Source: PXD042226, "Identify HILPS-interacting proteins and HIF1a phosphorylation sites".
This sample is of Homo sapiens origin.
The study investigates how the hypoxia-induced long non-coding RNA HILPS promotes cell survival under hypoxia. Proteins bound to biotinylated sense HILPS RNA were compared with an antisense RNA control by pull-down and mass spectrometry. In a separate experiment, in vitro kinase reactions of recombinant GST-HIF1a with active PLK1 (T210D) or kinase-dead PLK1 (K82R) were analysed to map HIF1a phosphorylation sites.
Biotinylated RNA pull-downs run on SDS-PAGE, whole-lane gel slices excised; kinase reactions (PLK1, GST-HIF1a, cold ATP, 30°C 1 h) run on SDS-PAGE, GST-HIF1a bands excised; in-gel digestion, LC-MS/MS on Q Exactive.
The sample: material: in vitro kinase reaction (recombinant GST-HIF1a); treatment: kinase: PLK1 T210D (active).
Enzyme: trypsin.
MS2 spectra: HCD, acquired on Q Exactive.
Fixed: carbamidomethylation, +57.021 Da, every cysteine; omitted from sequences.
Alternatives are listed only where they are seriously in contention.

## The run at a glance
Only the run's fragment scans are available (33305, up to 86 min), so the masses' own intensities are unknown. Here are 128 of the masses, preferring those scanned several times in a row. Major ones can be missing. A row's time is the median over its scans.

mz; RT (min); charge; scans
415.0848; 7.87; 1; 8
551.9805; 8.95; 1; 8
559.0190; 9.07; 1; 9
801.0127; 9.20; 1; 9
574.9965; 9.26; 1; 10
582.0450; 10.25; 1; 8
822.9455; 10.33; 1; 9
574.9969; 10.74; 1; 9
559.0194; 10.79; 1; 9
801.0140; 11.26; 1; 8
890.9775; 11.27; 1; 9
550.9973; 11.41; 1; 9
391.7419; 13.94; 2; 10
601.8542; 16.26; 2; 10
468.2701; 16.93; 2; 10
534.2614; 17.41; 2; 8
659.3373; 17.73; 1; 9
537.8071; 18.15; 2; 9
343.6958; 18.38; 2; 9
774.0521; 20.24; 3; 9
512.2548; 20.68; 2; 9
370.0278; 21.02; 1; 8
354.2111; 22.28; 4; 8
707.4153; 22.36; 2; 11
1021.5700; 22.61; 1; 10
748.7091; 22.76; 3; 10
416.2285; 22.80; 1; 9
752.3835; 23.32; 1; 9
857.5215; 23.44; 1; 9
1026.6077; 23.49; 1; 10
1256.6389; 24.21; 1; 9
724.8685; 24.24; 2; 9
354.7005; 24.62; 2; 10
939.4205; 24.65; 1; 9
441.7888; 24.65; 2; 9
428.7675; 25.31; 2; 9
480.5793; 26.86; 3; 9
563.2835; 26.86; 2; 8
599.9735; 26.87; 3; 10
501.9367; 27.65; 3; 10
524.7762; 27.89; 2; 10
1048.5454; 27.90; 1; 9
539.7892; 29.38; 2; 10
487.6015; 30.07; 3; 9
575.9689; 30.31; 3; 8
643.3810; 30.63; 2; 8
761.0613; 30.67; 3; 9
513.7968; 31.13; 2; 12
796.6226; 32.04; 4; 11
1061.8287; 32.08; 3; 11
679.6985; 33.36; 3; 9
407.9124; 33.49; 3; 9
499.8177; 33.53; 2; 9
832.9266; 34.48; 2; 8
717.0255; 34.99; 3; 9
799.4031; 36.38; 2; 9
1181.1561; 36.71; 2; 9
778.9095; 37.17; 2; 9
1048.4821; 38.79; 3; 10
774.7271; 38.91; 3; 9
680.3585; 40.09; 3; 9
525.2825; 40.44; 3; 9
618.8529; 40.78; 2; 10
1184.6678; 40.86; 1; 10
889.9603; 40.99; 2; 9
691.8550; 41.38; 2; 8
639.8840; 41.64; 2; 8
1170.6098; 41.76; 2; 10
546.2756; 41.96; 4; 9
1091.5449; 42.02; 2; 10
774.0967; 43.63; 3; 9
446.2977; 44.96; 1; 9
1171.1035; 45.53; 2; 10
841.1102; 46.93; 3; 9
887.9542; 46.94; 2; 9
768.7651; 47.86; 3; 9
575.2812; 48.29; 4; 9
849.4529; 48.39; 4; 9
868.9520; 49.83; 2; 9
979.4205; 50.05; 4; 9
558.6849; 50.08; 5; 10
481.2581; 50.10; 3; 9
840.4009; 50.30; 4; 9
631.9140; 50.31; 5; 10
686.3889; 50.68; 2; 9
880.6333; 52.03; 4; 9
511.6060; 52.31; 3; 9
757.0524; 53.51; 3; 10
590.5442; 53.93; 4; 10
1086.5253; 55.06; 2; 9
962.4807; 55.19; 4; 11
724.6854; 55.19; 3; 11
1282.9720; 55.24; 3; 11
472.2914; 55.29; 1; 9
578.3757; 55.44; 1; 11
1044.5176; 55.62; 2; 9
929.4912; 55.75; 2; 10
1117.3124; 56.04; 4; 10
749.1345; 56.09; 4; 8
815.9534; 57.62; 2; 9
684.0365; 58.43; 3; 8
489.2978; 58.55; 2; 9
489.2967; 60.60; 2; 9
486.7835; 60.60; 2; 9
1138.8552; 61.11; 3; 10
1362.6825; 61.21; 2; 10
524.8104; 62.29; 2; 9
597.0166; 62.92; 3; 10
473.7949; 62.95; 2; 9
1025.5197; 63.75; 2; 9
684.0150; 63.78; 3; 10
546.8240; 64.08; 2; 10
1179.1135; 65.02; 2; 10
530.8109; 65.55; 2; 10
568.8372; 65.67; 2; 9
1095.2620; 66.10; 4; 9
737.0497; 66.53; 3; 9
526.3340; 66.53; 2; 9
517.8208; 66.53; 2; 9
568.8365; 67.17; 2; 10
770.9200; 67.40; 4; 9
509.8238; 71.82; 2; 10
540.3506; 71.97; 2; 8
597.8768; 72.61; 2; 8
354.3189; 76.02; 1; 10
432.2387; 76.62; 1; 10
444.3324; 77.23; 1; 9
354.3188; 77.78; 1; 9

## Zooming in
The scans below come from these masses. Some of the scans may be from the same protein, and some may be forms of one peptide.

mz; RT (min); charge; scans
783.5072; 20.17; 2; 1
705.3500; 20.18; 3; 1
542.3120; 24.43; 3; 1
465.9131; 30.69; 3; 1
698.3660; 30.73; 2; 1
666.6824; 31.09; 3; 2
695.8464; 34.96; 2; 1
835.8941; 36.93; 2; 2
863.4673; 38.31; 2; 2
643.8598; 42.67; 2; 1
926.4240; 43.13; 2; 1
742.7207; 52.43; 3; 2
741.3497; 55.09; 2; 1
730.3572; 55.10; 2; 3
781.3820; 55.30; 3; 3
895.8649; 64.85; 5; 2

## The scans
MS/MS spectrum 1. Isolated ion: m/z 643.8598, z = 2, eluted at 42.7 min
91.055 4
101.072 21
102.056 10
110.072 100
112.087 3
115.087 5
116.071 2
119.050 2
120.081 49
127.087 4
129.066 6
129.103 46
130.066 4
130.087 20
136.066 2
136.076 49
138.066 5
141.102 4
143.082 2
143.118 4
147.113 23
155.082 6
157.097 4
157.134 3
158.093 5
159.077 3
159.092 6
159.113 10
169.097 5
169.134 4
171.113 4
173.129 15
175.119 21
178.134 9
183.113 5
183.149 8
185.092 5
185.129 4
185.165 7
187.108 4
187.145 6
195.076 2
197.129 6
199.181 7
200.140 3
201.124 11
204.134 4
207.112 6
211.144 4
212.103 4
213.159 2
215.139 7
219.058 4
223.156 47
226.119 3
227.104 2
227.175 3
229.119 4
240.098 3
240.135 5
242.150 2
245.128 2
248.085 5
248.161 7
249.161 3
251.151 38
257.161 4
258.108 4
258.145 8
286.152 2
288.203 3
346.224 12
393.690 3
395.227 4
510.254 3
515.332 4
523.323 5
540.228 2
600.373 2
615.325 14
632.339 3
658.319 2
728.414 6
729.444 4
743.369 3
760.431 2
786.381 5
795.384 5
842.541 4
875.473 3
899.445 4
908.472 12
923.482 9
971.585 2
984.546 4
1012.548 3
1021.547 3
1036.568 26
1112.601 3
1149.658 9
Assigned peaks: 101.072 (Imm-Q) | 110.072 (Imm-H) | 129.103 (y1-18) | 130.087 (y1-17) | 147.113 (y1) | 223.156 (a2) | 251.151 (b2) | 257.161 (y2-18) | 258.145 (y2-17) | 346.224 (b3-18) | 393.690 (b7(2+)) | 786.381 (b7) | 899.445 (b8) | 923.482 (y8) | 984.546 (a9) | 1012.548 (b9) | 1036.568 (y9) | 1149.658 (y10)
Interpretation: HLLGVEDLLQK with a sodium ion in place of a proton (+21.982 Da); the site is not settled (90%)

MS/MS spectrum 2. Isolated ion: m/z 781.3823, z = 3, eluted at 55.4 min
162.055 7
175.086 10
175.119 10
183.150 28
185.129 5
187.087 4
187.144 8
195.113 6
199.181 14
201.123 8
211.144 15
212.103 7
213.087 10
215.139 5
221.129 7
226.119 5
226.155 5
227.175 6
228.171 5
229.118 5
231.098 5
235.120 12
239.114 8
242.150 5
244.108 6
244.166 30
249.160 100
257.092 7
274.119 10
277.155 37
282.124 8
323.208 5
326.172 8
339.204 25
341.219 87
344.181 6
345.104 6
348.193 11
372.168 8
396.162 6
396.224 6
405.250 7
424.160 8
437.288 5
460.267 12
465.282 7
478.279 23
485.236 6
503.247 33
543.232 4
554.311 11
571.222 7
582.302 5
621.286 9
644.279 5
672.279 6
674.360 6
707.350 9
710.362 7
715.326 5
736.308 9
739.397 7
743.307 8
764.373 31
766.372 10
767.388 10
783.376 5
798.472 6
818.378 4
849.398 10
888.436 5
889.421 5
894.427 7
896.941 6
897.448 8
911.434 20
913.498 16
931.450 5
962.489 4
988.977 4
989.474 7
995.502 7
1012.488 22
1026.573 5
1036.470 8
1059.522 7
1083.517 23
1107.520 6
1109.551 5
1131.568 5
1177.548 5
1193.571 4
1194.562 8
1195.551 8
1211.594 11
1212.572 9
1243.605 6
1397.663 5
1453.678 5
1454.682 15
Assigned peaks: 175.119 (y1) | 1012.488 (y16(2+)) | 1194.562 (b9-18) | 1212.572 (b9) | 1243.605 (y10-18) | 1454.682 (b11)
Interpretation: (ac)-LYLEDYLEMIEQLPM(ox)DLR (25%); alternatively (ac)-LYLEDYLEM(ox)IEQLPMDLR (15%); alternatively other (60%)
The peaks do not settle the modification site.

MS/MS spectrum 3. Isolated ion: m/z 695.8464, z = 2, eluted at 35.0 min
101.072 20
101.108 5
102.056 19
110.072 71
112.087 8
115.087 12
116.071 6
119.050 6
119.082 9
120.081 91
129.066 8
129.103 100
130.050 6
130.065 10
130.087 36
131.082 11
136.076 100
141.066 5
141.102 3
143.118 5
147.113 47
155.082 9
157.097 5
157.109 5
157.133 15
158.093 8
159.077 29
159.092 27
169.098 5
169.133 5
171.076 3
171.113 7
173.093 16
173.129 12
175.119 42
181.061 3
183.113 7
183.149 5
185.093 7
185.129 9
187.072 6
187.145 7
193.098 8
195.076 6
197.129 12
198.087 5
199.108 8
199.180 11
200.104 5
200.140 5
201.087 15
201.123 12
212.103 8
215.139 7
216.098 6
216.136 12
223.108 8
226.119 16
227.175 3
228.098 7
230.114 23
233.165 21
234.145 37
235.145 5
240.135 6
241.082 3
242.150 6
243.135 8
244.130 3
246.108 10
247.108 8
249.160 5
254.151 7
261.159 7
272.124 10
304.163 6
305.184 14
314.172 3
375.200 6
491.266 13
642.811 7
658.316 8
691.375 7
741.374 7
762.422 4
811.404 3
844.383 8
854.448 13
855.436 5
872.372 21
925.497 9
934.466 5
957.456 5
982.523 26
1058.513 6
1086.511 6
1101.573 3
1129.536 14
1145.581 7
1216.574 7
Assigned peaks: 101.108 (Imm-K) | 129.103 (y1-18) | 130.087 (y1-17) | 131.082 (a2) | 136.076 (Imm-Y) | 141.066 (b2-18) | 147.113 (y1) | 159.077 (b2) | 216.136 (y2-18) | 228.098 (b3-18) | 234.145 (y2) | 242.150 (int. GAL) | 246.108 (b3) | 305.184 (y3) | 741.374 (y7) | 844.383 (a9) | 854.448 (y8) | 872.372 (b9) | 925.497 (y9) | 982.523 (y10) | 1058.513 (a11) | 1086.511 (b11) | 1145.581 (y11)
Interpretation: TGSYGALAEITASK, carrying a sodium ion in place of a proton (+21.982 Da) at an undetermined site (90%)

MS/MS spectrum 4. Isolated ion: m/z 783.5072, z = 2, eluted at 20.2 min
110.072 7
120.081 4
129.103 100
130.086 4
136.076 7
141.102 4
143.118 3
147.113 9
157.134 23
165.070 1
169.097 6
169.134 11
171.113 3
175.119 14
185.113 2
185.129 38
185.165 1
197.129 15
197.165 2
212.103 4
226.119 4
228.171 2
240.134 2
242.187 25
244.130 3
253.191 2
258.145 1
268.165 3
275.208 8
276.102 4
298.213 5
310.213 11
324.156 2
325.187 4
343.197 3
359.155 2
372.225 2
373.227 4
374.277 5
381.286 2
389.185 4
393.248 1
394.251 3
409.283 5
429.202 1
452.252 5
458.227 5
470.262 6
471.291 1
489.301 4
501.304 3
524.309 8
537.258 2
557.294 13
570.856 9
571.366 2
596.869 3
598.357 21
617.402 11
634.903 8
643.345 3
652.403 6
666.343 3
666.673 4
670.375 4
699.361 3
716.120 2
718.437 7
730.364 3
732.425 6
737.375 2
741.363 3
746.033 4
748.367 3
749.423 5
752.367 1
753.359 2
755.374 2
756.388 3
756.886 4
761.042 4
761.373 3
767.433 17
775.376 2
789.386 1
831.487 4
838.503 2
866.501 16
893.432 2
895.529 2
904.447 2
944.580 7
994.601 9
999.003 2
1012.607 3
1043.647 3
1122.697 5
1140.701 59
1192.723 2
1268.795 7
Assigned peaks: 129.103 (y1-18) | 130.086 (y1-17) | 147.113 (y1) | 157.134 (a2) | 185.129 (b2) | 275.208 (y2) | 298.213 (b3) | 310.213 (int. PVI) | 343.197 (int. VDK) | 359.155 (int. DKD) | 374.277 (y3) | 409.283 (b4-17) | 458.227 (int. VDKD) | 471.291 (y4-18) | 489.301 (y4) | 524.309 (int. PVIVD) | 570.856 (y10(2+)) | 596.869 (b11(2+)) | 617.402 (y5) | 634.903 (y11(2+)) | 652.403 (int. PVIVDK) | 732.425 (y6) | 831.487 (y7) | 944.580 (y8) | 1043.647 (y9) | 1122.697 (y10-18) | 1140.701 (y10) | 1192.723 (b11) | 1268.795 (y11)
Interpretation: AIIKPVIVDKDVKK (99%)

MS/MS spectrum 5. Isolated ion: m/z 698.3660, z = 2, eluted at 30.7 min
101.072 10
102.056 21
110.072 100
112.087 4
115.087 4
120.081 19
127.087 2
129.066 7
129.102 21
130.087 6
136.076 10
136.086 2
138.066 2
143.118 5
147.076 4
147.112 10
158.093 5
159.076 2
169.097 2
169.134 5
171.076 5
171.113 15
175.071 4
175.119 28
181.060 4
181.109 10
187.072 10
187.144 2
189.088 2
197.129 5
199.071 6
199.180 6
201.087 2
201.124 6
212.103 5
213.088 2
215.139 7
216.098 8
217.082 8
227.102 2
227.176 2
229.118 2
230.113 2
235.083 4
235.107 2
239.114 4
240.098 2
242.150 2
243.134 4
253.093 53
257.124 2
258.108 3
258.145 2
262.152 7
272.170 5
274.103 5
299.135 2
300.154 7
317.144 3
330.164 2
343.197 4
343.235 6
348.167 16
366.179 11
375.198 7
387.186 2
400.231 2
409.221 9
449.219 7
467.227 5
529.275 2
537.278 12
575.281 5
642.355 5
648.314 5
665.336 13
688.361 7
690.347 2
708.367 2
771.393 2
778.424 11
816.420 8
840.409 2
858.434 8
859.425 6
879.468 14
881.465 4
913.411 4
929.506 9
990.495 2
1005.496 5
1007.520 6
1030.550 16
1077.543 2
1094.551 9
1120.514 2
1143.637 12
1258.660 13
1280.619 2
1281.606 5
Assigned peaks: 101.072 (Imm-Q) | 102.056 (Imm-E) | 110.072 (Imm-H) | 112.087 (Imm-R-17) | 158.093 (y1-17) | 175.119 (y1) | 187.144 (int. IT-28) | 197.129 (int. IT-18) | 201.087 (int. AE) | 201.124 (int. DI-28) | 215.139 (int. IT) | 229.118 (int. DI) | 235.083 (b2-18) | 242.150 (int. LQ) | 253.093 (b2) | 330.164 (int. DIT) | 343.197 (int. TLQ) | 348.167 (b3-18) | 366.179 (b3) | 375.198 (y3) | 449.219 (b4-18) | 467.227 (b4) | 575.281 (y5) | 688.361 (y6) | 708.367 (b6) | 816.420 (y7) | 929.506 (y8) | 1030.550 (y9) | 1143.637 (y10) | 1258.660 (y11)
Interpretation: HDITLQLAEAER (99%)
Probably mixed in: LGESQTLQQFSR/2 at m/z 697.36, with 171.113 (b2) | 262.152 (y2) | 300.154 (b3) | 387.186 (b4) | 409.221 (y3) | 537.278 (y4) | 665.336 (y5) | 778.424 (y6) | 879.468 (y7) | 1280.619 (y11)

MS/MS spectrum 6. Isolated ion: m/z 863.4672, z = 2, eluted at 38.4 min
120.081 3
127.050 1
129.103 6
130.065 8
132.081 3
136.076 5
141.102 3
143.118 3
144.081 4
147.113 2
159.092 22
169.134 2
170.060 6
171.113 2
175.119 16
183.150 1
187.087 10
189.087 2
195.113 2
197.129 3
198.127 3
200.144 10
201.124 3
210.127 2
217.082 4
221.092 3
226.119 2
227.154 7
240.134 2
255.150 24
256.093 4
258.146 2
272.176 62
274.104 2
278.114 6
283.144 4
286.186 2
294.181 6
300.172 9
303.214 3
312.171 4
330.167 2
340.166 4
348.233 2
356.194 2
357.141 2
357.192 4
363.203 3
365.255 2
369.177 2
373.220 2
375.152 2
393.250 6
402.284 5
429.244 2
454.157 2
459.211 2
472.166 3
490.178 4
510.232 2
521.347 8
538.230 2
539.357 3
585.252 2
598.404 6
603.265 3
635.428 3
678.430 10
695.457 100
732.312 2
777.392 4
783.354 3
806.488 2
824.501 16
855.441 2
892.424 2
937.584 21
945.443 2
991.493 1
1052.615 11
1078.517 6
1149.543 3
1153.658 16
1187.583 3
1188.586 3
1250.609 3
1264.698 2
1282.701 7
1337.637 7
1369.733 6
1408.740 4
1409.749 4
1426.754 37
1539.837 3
Assigned peaks: 143.118 (int. IG-28) | 159.092 (Imm-W) | 169.134 (int. PV-28) | 171.113 (int. IG) | 175.119 (y1) | 189.087 (int. SE-28) | 195.113 (int. PP) | 197.129 (int. PV) | 217.082 (int. SE) | 240.134 (int. IGS-18) | 256.093 (int. GSE-18) | 258.146 (int. IGS) | 272.176 (a2) | 274.104 (int. GSE) | 286.186 (y2-17) | 294.181 (int. PPV) | 300.172 (b2) | 303.214 (y2) | 330.167 (int. TDL) | 357.192 (b3) | 375.152 (int. GSET) | 393.250 (int. PPVV) | 402.284 (y3) | 459.211 (int. ETDL) | 521.347 (int. PPVVK) | 598.404 (y5) | 678.430 (y6-17) | 695.457 (y6) | 806.488 (y7-18) | 824.501 (y7) | 937.584 (y8) | 1052.615 (y9) | 1153.658 (y10) | 1264.698 (y11-18) | 1282.701 (y11) | 1369.733 (y12) | 1408.740 (y13-18) | 1409.749 (y13-18 M+1) | 1426.754 (y13) | 1539.837 (y14)
Interpretation: WIGSETDLEPPVVKR (99%)

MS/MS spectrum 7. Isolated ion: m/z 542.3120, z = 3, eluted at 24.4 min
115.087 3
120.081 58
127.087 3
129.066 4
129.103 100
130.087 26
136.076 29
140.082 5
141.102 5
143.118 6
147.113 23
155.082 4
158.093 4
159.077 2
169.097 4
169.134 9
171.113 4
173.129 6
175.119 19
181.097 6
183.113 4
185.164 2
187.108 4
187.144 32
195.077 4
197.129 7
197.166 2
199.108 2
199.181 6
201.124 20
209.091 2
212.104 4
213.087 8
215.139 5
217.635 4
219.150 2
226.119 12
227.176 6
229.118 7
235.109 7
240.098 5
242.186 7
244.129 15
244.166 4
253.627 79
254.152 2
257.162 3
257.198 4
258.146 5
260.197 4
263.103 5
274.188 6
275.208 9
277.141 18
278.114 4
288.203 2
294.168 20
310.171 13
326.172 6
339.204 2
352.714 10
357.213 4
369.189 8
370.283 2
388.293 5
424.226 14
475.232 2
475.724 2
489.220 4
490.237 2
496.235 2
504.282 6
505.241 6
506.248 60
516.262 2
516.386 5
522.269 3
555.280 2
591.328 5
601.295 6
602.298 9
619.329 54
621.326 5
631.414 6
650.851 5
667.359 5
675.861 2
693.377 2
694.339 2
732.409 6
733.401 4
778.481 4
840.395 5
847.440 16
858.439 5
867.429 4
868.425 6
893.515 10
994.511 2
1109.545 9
Assigned peaks: 120.081 (Imm-F) | 129.103 (y1-18) | 130.087 (y1-17) | 147.113 (y1) | 187.108 (b3-18(2+)) | 199.181 (int. LI-28) | 201.124 (int. DL-28) | 213.087 (int. PD) | 227.176 (int. LI) | 229.118 (int. DL) | 235.109 (int. DF-28) | 242.186 (int. KL) | 244.129 (int. DK) | 253.627 (b4(2+)) | 257.198 (y2-18) | 263.103 (int. DF) | 275.208 (y2) | 277.141 (b2-17) | 294.168 (b2) | 310.171 (b5(2+)) | 326.172 (int. PDL) | 357.213 (int. DKL) | 369.189 (int. RPD) | 370.283 (y3-18) | 388.293 (y3) | 424.226 (b7(2+)) | 489.220 (b4-17) | 504.282 (int. FDKL) | 506.248 (b4) | 516.386 (y4) | 555.280 (b9(2+)) | 602.298 (b5-17) | 619.329 (b5) | 631.414 (y5) | 667.359 (b11-17(2+)) | 675.861 (b11(2+)) | 732.409 (b6) | 778.481 (y6) | 847.440 (b7) | 893.515 (y7) | 994.511 (b8) | 1109.545 (b9)
Interpretation: HRPDLIDFDKLKK (99%)

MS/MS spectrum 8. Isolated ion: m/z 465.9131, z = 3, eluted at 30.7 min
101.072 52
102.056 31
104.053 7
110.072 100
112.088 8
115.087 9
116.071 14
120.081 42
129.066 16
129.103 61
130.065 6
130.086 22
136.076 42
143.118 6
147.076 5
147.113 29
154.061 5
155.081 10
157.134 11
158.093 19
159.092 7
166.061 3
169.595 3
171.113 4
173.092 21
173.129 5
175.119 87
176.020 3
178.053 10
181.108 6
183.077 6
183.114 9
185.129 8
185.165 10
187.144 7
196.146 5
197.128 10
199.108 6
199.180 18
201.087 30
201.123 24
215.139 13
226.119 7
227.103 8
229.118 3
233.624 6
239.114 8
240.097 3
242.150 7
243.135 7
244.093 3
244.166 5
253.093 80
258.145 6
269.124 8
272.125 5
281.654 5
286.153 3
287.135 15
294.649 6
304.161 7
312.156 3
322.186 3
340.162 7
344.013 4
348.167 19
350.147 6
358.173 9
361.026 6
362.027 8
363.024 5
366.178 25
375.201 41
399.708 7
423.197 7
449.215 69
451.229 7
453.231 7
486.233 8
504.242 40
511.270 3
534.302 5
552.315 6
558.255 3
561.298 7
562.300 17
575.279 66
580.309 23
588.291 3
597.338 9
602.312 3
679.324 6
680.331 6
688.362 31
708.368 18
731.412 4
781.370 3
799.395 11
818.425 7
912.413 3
Same neutral mass as scan 5, at another charge and at about the same time. Shared peaks include scan 5's b2, b3, b6, y1, y3, y5 and y6.
Assigned peaks: 101.072 (Imm-Q) | 102.056 (Imm-E) | 110.072 (Imm-H) | 112.088 (Imm-R-17) | 157.134 (int. LA-28) | 158.093 (y1-17) | 173.092 (int. AE-28) | 175.119 (y1) | 183.077 (int. AE-18) | 185.129 (int. LA) | 187.144 (int. IT-28) | 197.128 (int. IT-18) | 201.087 (int. AE) | 201.123 (int. DI-28) | 215.139 (int. IT) | 229.118 (int. DI) | 242.150 (int. LQ) | 253.093 (b2) | 272.125 (int. AEA) | 281.654 (b5-18(2+)) | 286.153 (y2-18) | 287.135 (y2-17) | 304.161 (y2) | 348.167 (b3-18) | 358.173 (y3-17) | 366.178 (b3) | 375.201 (y3) | 399.708 (y7-18(2+)) | 449.215 (b4-18) | 486.233 (y4-18) | 504.242 (y4) | 511.270 (b9(2+)) | 552.315 (a5) | 558.255 (y5-17) | 562.300 (b5-18) | 575.279 (y5) | 580.309 (b5) | 688.362 (y6) | 708.368 (b6) | 799.395 (y7-17)
Interpretation: HDITLQLAEAER (99%)

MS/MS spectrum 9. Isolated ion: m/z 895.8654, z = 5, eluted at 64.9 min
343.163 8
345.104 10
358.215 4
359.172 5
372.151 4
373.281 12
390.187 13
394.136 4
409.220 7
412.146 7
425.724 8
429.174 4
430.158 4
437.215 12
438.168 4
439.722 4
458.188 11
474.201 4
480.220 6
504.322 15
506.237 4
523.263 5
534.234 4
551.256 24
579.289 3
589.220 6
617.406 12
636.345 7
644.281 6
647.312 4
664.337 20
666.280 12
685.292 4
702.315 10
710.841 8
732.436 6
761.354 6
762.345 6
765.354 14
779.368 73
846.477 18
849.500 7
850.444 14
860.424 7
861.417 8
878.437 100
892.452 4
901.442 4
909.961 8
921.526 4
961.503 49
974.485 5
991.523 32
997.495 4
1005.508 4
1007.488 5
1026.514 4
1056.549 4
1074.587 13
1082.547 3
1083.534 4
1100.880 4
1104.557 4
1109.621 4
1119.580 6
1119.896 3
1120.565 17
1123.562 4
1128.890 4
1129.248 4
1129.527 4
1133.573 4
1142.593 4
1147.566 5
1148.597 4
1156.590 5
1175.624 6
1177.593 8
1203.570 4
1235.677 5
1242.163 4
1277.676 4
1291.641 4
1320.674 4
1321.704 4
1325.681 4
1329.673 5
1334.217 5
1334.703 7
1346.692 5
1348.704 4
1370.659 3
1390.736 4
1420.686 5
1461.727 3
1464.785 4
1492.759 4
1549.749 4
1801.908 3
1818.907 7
Assigned peaks: 343.163 (int. NID) | 345.104 (int. DND) | 358.215 (int. IML) | 359.172 (int. PNF) | 372.151 (int. NEQ) | 373.281 (y3) | 390.187 (b7(2+)) | 409.220 (a4) | 429.174 (int. GNEQ) | 430.158 (int. EGNE) | 437.215 (b4) | 439.722 (b8(2+)) | 458.188 (int. LDND) | 474.201 (int. NDIM) | 480.220 (int. HNID) | 504.322 (y4) | 523.263 (a5) | 534.234 (b5-17) | 551.256 (b5) | 617.406 (y5) | 636.345 (y11-18(2+)) | 644.281 (int. PNFNGN) | 647.312 (b6-17) | 664.337 (b6) | 710.841 (b13(2+)) | 732.436 (y6) | 761.354 (b7-18) | 762.345 (b7-17) | 779.368 (b7) | 846.477 (y7) | 850.444 (a8) | 860.424 (b8-18) | 878.437 (b8) | 892.452 (prec-17(5+)) | 901.442 (y16-17(2+)) | 909.961 (y16(2+)) | 961.503 (y8) | 974.485 (b9-17) | 991.523 (b9) | 997.495 (b18(2+)) | 1074.587 (y9) | 1100.880 (b30(3+)) | 1119.580 (prec(4+)) | 1120.565 (b10) | 1133.573 (y20-17(2+)) | 1175.624 (y10) | 1177.593 (b11) | 1291.641 (b12) | 1320.674 (b24-17(2+)) | 1325.681 (y24-17(2+)) | 1329.673 (y12-17) | 1334.217 (y24(2+)) | 1346.692 (y12) | 1390.736 (y25(2+)) | 1420.686 (b13) | 1818.907 (y16)
Interpretation: LGEHNIDVLEGNEQFINAAKIITHPNFNGNTLDNDIMLIK (99%)

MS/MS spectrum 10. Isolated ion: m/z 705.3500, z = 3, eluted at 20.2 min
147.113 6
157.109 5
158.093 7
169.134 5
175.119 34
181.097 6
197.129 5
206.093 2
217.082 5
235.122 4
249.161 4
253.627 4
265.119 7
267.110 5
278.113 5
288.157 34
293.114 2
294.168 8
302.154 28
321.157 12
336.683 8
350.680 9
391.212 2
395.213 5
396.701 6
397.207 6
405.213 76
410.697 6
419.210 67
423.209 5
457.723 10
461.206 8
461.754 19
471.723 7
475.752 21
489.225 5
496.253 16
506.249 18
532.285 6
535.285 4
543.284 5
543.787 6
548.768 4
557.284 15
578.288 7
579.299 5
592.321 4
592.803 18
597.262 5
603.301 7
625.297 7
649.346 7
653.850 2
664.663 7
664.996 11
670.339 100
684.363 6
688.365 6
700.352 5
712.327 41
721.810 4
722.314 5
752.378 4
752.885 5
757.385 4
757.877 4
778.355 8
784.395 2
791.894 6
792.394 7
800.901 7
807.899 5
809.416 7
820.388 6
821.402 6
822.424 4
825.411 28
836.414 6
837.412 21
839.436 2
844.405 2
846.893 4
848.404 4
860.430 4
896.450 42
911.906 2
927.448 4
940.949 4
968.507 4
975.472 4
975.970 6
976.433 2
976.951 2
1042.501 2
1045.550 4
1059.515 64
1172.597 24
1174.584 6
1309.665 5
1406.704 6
Assigned peaks: -
Interpretation: unidentified

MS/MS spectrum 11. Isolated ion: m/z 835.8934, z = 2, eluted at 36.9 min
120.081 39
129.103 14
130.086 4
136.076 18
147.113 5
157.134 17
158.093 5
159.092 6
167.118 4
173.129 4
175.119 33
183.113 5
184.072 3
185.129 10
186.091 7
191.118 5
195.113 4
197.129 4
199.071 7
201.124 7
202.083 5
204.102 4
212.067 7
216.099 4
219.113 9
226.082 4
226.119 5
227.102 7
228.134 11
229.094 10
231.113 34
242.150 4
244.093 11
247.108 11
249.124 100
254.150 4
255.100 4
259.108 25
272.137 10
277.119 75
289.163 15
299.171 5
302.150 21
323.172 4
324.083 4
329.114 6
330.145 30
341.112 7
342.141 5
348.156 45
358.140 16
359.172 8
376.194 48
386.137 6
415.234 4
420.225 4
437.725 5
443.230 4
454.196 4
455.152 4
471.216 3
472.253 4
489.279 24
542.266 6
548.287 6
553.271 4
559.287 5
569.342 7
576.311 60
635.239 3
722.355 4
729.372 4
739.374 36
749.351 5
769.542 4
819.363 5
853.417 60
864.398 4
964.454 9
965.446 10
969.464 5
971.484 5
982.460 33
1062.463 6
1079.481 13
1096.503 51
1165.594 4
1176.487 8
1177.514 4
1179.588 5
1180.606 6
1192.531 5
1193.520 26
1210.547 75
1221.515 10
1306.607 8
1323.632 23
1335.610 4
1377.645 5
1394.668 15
Assigned peaks: 120.081 (Imm-F) | 136.076 (Imm-Y) | 157.134 (int. AL-28) | 158.093 (y1-17) | 173.129 (int. SL-28) | 175.119 (y1) | 183.113 (int. SL-18) | 184.072 (int. SN-18) | 185.129 (int. AL) | 191.118 (int. FA-28) | 201.124 (int. SL) | 202.083 (int. SN) | 216.099 (int. NE-28) | 219.113 (int. FA) | 226.082 (int. NE-18) | 228.134 (int. LN) | 229.094 (int. NN) | 244.093 (int. NE) | 249.124 (a2) | 259.108 (b2-18) | 272.137 (y2-17) | 277.119 (b2) | 289.163 (y2) | 299.171 (int. ALN) | 330.145 (b3-18) | 348.156 (b3) | 359.172 (y3-17) | 376.194 (y3) | 443.230 (b4-18) | 472.253 (y4-17) | 489.279 (y4) | 559.287 (y5-17) | 576.311 (y5) | 722.355 (y6-17) | 739.374 (y6) | 853.417 (y7) | 964.454 (y8-18) | 982.460 (y8) | 1079.481 (y9-17) | 1096.503 (y9) | 1192.531 (y10-18) | 1193.520 (y10-17) | 1210.547 (y10) | 1306.607 (y11-17) | 1323.632 (y11) | 1377.645 (y12-17) | 1394.668 (y12)
Interpretation: EFALNNENYSLSNR (99%)

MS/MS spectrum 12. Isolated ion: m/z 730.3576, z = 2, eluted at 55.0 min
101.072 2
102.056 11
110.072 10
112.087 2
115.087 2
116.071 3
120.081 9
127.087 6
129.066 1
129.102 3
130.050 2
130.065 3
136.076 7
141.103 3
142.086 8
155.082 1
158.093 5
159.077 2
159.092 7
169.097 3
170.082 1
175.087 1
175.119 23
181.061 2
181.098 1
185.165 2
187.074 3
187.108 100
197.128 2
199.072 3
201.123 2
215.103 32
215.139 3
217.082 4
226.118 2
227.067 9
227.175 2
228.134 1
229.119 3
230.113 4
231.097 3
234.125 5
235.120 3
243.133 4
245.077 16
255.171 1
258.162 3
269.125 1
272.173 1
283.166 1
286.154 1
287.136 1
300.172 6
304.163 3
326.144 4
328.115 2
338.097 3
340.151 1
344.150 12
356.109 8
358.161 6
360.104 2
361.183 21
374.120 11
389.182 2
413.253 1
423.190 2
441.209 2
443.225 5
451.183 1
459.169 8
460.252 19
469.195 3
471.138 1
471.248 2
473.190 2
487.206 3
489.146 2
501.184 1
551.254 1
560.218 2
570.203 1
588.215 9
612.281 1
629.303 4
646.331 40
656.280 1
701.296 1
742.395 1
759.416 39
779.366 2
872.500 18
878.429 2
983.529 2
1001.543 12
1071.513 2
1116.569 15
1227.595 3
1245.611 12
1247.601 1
Assigned peaks: 102.056 (Imm-E) | 112.087 (Imm-R-17) | 158.093 (y1-17) | 159.092 (Imm-W) | 175.119 (y1) | 187.108 (a2) | 201.123 (int. VE-28) | 215.103 (b2) | 215.139 (int. EI-28) | 217.082 (int. ED-28) | 227.067 (int. ED-18) | 227.175 (int. IL) | 229.119 (int. VE) | 243.133 (int. EI) | 245.077 (int. ED) | 272.173 (int. LW-28) | 286.154 (y2-18) | 287.136 (y2-17) | 300.172 (int. LW) | 304.163 (y2) | 340.151 (int. DEI-18) | 356.109 (int. EDE-18) | 358.161 (int. DEI) | 361.183 (y3) | 374.120 (int. EDE) | 413.253 (int. ILW) | 443.225 (y4-17) | 459.169 (b4) | 460.252 (y4) | 471.248 (int. DEIL) | 473.190 (int. VEDE) | 487.206 (int. EDEI) | 560.218 (a5) | 570.203 (b5-18) | 588.215 (b5) | 629.303 (y5-17) | 646.331 (y5) | 701.296 (b6) | 742.395 (y6-17) | 759.416 (y6) | 872.500 (y7) | 983.529 (y8-18) | 1001.543 (y8) | 1116.569 (y9) | 1227.595 (y10-18) | 1245.611 (y10)
Interpretation: DVEDEILWVGER (99%)

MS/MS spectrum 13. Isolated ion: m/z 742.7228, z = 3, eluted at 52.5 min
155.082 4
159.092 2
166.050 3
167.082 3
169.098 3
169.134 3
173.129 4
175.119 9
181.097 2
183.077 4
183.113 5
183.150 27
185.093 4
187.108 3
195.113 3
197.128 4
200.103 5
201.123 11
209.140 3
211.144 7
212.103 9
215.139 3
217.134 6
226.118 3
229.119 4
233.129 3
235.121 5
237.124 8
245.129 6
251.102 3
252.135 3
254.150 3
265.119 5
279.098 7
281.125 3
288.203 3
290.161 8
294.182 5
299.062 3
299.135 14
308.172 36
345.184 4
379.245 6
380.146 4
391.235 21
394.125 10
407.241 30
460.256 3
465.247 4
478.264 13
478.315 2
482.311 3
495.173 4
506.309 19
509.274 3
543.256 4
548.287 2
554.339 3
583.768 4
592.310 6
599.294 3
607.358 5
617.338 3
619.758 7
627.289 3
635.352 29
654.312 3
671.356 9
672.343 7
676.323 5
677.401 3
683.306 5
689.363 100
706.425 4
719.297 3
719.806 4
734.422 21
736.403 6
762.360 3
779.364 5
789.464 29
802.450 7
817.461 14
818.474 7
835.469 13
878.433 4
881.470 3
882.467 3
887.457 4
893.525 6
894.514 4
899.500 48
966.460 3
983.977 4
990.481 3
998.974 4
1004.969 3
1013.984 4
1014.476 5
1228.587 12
Assigned peaks: 167.082 (int. SP-18) | 169.134 (int. VP-28) | 173.129 (int. VT-28) | 183.113 (int. VT-18) | 183.150 (int. PI-28) | 185.093 (int. SP) | 197.128 (int. VP) | 201.123 (int. VT) | 211.144 (int. PI) | 212.103 (int. PN) | 217.134 (int. PF-28) | 229.119 (int. VE) | 237.124 (int. TY-28) | 245.129 (int. PF) | 251.102 (int. YD-28) | 265.119 (int. TY) | 279.098 (int. YD) | 281.125 (int. PNS-18) | 290.161 (b3-18) | 294.182 (y2) | 299.135 (int. PNS) | 308.172 (b3) | 345.184 (y6(2+)) | 379.245 (a4) | 380.146 (int. TYD) | 391.235 (y3) | 394.125 (int. YDD) | 407.241 (b4) | 460.256 (y4-18) | 465.247 (int. HVVE) | 478.264 (y4) | 478.315 (a5) | 495.173 (int. TYDD) | 506.309 (b5) | 509.274 (int. PIPNS) | 543.256 (int. PNSPF) | 592.310 (y5) | 607.358 (a6) | 617.338 (b6-18) | 635.352 (b6) | 671.356 (y6-18) | 689.363 (y6) | 706.425 (a7) | 734.422 (b7) | 802.450 (y7) | 817.461 (b8-18) | 835.469 (b8) | 882.467 (y8-17) | 899.500 (y8) | 1228.587 (b11)
Interpretation: GLHVVEVTYDDVPIPNSPFK (99%)

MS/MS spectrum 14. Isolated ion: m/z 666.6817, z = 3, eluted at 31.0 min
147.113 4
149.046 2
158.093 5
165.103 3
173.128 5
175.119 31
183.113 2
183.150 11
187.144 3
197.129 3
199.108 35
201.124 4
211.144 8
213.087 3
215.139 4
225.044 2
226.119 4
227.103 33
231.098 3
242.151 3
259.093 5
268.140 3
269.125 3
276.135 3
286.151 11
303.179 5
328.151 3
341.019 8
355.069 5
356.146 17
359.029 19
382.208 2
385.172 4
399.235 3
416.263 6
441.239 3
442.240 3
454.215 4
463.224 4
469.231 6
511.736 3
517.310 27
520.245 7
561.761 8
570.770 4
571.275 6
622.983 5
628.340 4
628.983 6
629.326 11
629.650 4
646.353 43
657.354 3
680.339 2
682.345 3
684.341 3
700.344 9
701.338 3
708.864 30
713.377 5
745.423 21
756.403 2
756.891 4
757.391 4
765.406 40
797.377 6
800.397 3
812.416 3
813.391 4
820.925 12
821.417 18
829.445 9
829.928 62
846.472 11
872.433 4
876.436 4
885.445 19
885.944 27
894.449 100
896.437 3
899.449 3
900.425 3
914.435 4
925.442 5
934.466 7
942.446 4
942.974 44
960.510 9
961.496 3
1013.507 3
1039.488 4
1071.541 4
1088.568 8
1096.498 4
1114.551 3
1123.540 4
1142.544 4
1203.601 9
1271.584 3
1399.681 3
Assigned peaks: 158.093 (y1-17) | 173.128 (int. TV-28) | 175.119 (y1) | 183.113 (int. TV-18) | 183.150 (a2) | 187.144 (int. TL-28) | 197.129 (int. TL-18) | 199.108 (int. PE-28) | 201.124 (int. TV) | 211.144 (b2) | 213.087 (int. ET-18) | 215.139 (int. TL) | 227.103 (int. PE) | 231.098 (int. ET) | 242.151 (int. LQ) | 259.093 (int. EE) | 286.151 (y2-17) | 303.179 (y2) | 356.146 (int. PEE) | 399.235 (y3-17) | 416.263 (y3) | 441.239 (a4) | 442.240 (int. LGRD) | 469.231 (b4) | 517.310 (y4) | 628.340 (y5-18) | 628.983 (y16(3+)) | 629.326 (y5-17) | 646.353 (y5) | 700.344 (y12-17(2+)) | 708.864 (y12(2+)) | 745.423 (y6) | 756.403 (y13-18(2+)) | 756.891 (y13-17(2+)) | 757.391 (y13-17(2+) M+1) | 765.406 (y13(2+)) | 820.925 (y14-18(2+)) | 821.417 (y14-17(2+)) | 829.445 (y7-17) | 829.928 (y14(2+)) | 846.472 (y7) | 885.445 (y15-18(2+)) | 885.944 (y15-17(2+)) | 894.449 (y15(2+)) | 934.466 (y16-17(2+)) | 942.974 (y16(2+)) | 960.510 (y8) | 1071.541 (y9-17) | 1088.568 (y9) | 1203.601 (y10) | 1399.681 (y12-17)
Interpretation: LPEELGRDQNTVETLQR (99%)

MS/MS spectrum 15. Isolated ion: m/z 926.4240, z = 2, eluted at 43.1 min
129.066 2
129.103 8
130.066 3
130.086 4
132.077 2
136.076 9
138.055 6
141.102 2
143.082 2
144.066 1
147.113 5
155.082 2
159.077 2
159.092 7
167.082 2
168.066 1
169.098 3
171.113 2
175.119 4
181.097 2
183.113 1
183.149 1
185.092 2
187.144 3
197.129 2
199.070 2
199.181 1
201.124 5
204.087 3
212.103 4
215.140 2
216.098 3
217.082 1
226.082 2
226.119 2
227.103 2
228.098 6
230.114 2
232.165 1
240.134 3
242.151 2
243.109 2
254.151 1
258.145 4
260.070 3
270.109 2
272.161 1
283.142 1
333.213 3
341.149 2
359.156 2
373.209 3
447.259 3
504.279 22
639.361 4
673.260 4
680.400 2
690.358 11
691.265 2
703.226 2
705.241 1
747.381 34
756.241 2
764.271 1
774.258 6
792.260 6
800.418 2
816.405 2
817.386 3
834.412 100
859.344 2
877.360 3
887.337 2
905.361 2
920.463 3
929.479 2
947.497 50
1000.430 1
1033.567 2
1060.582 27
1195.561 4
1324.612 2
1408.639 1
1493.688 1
Assigned peaks: -
Interpretation: unassigned

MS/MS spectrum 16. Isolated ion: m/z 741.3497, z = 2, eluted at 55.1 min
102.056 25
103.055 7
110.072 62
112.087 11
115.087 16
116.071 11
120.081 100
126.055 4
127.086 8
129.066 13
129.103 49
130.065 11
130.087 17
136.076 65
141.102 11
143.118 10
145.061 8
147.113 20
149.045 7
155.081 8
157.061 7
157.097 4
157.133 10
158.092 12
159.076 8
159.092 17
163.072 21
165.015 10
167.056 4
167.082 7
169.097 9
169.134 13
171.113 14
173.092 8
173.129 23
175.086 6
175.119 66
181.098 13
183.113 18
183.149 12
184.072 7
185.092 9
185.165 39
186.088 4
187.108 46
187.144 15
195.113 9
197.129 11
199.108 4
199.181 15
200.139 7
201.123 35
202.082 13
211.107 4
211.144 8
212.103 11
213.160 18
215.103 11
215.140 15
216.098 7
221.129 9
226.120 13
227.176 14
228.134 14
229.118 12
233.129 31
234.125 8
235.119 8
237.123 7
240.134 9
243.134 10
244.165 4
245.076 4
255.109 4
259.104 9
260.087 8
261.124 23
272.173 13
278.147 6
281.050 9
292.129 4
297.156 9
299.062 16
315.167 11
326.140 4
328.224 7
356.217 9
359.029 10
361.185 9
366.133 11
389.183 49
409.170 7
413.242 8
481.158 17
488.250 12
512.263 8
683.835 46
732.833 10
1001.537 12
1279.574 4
Compared with scan 12, the neutral mass is about 21.98 Da heavier. The peaks in common include that scan's b2, y1, y3 and y8. Shifted by that mass: that scan's b4 to 481.158.
Assigned peaks: 102.056 (Imm-E) | 112.087 (Imm-R-17) | 158.092 (y1-17) | 159.092 (Imm-W) | 175.119 (y1) | 187.108 (a2) | 215.103 (b2) | 361.185 (y3) | 366.133 (b3) | 481.158 (b4) | 683.835 (y11(2+)) | 732.833 (prec-17(2+)) | 1001.537 (y8)
Interpretation: DVEDEILWVGER plus a sodium ion in place of a proton (+21.982 Da), site not determined (90%)

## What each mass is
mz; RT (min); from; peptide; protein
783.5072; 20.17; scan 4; AIIKPVIVDKDVKK; LUZP1
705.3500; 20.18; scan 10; unknown; -
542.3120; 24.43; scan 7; HRPDLIDFDKLKK; SPTBN1
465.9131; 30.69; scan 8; HDITLQLAEAER; LUZP1
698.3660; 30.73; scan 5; HDITLQLAEAER; LUZP1
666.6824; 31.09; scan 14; LPEELGRDQNTVETLQR; SPTBN1
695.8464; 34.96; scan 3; TGSYGALAEITASK with a sodium ion in place of a proton (+21.982 Da) (unlocalised); PPP1R12A
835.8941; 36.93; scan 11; EFALNNENYSLSNR; LUZP1
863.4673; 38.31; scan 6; WIGSETDLEPPVVKR; PPP1R12A
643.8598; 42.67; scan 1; HLLGVEDLLQK and a sodium ion in place of a proton (+21.982 Da), position not fixed by the fragments; SPTBN1
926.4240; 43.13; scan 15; unknown; -
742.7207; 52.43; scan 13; GLHVVEVTYDDVPIPNSPFK; FLNB
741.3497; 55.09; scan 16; DVEDEILWVGER + a sodium ion in place of a proton (+21.982 Da) (site open); SPTBN1
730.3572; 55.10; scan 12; DVEDEILWVGER; SPTBN1
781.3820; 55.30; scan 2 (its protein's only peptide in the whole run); (ac)-LYLEDYLEMIEQLPM(ox)DLR (only a guess); ING3 (or a close relative), if the peptide is right (rests on one peptide)
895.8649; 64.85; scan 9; LGEHNIDVLEGNEQFINAAKIITHPNFNGNTLDNDIMLIK; Trypsin (P00761) of Sus scrofa, a contaminant

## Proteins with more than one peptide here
- Scans 1, 7, 12, 14 and 16: 4 peptides of Spectrin beta chain, non-erythrocytic 1 (SPTBN1, Q01082). These scans cover residues 215-227, 559-569, 1493-1504 and 1828-1844 of its 2364 residues.
- Scans 3 and 6: 2 peptides of Protein phosphatase 1 regulatory subunit 12A (PPP1R12A, O14974). These scans cover residues 17-31 and 443-456 of its 1030 residues.
- Scans 4, 5, 8 and 11: 3 peptides of Leucine zipper protein 1 (LUZP1, Q86V48). These scans cover residues 406-419, 754-767 and 849-860 of its 1076 residues.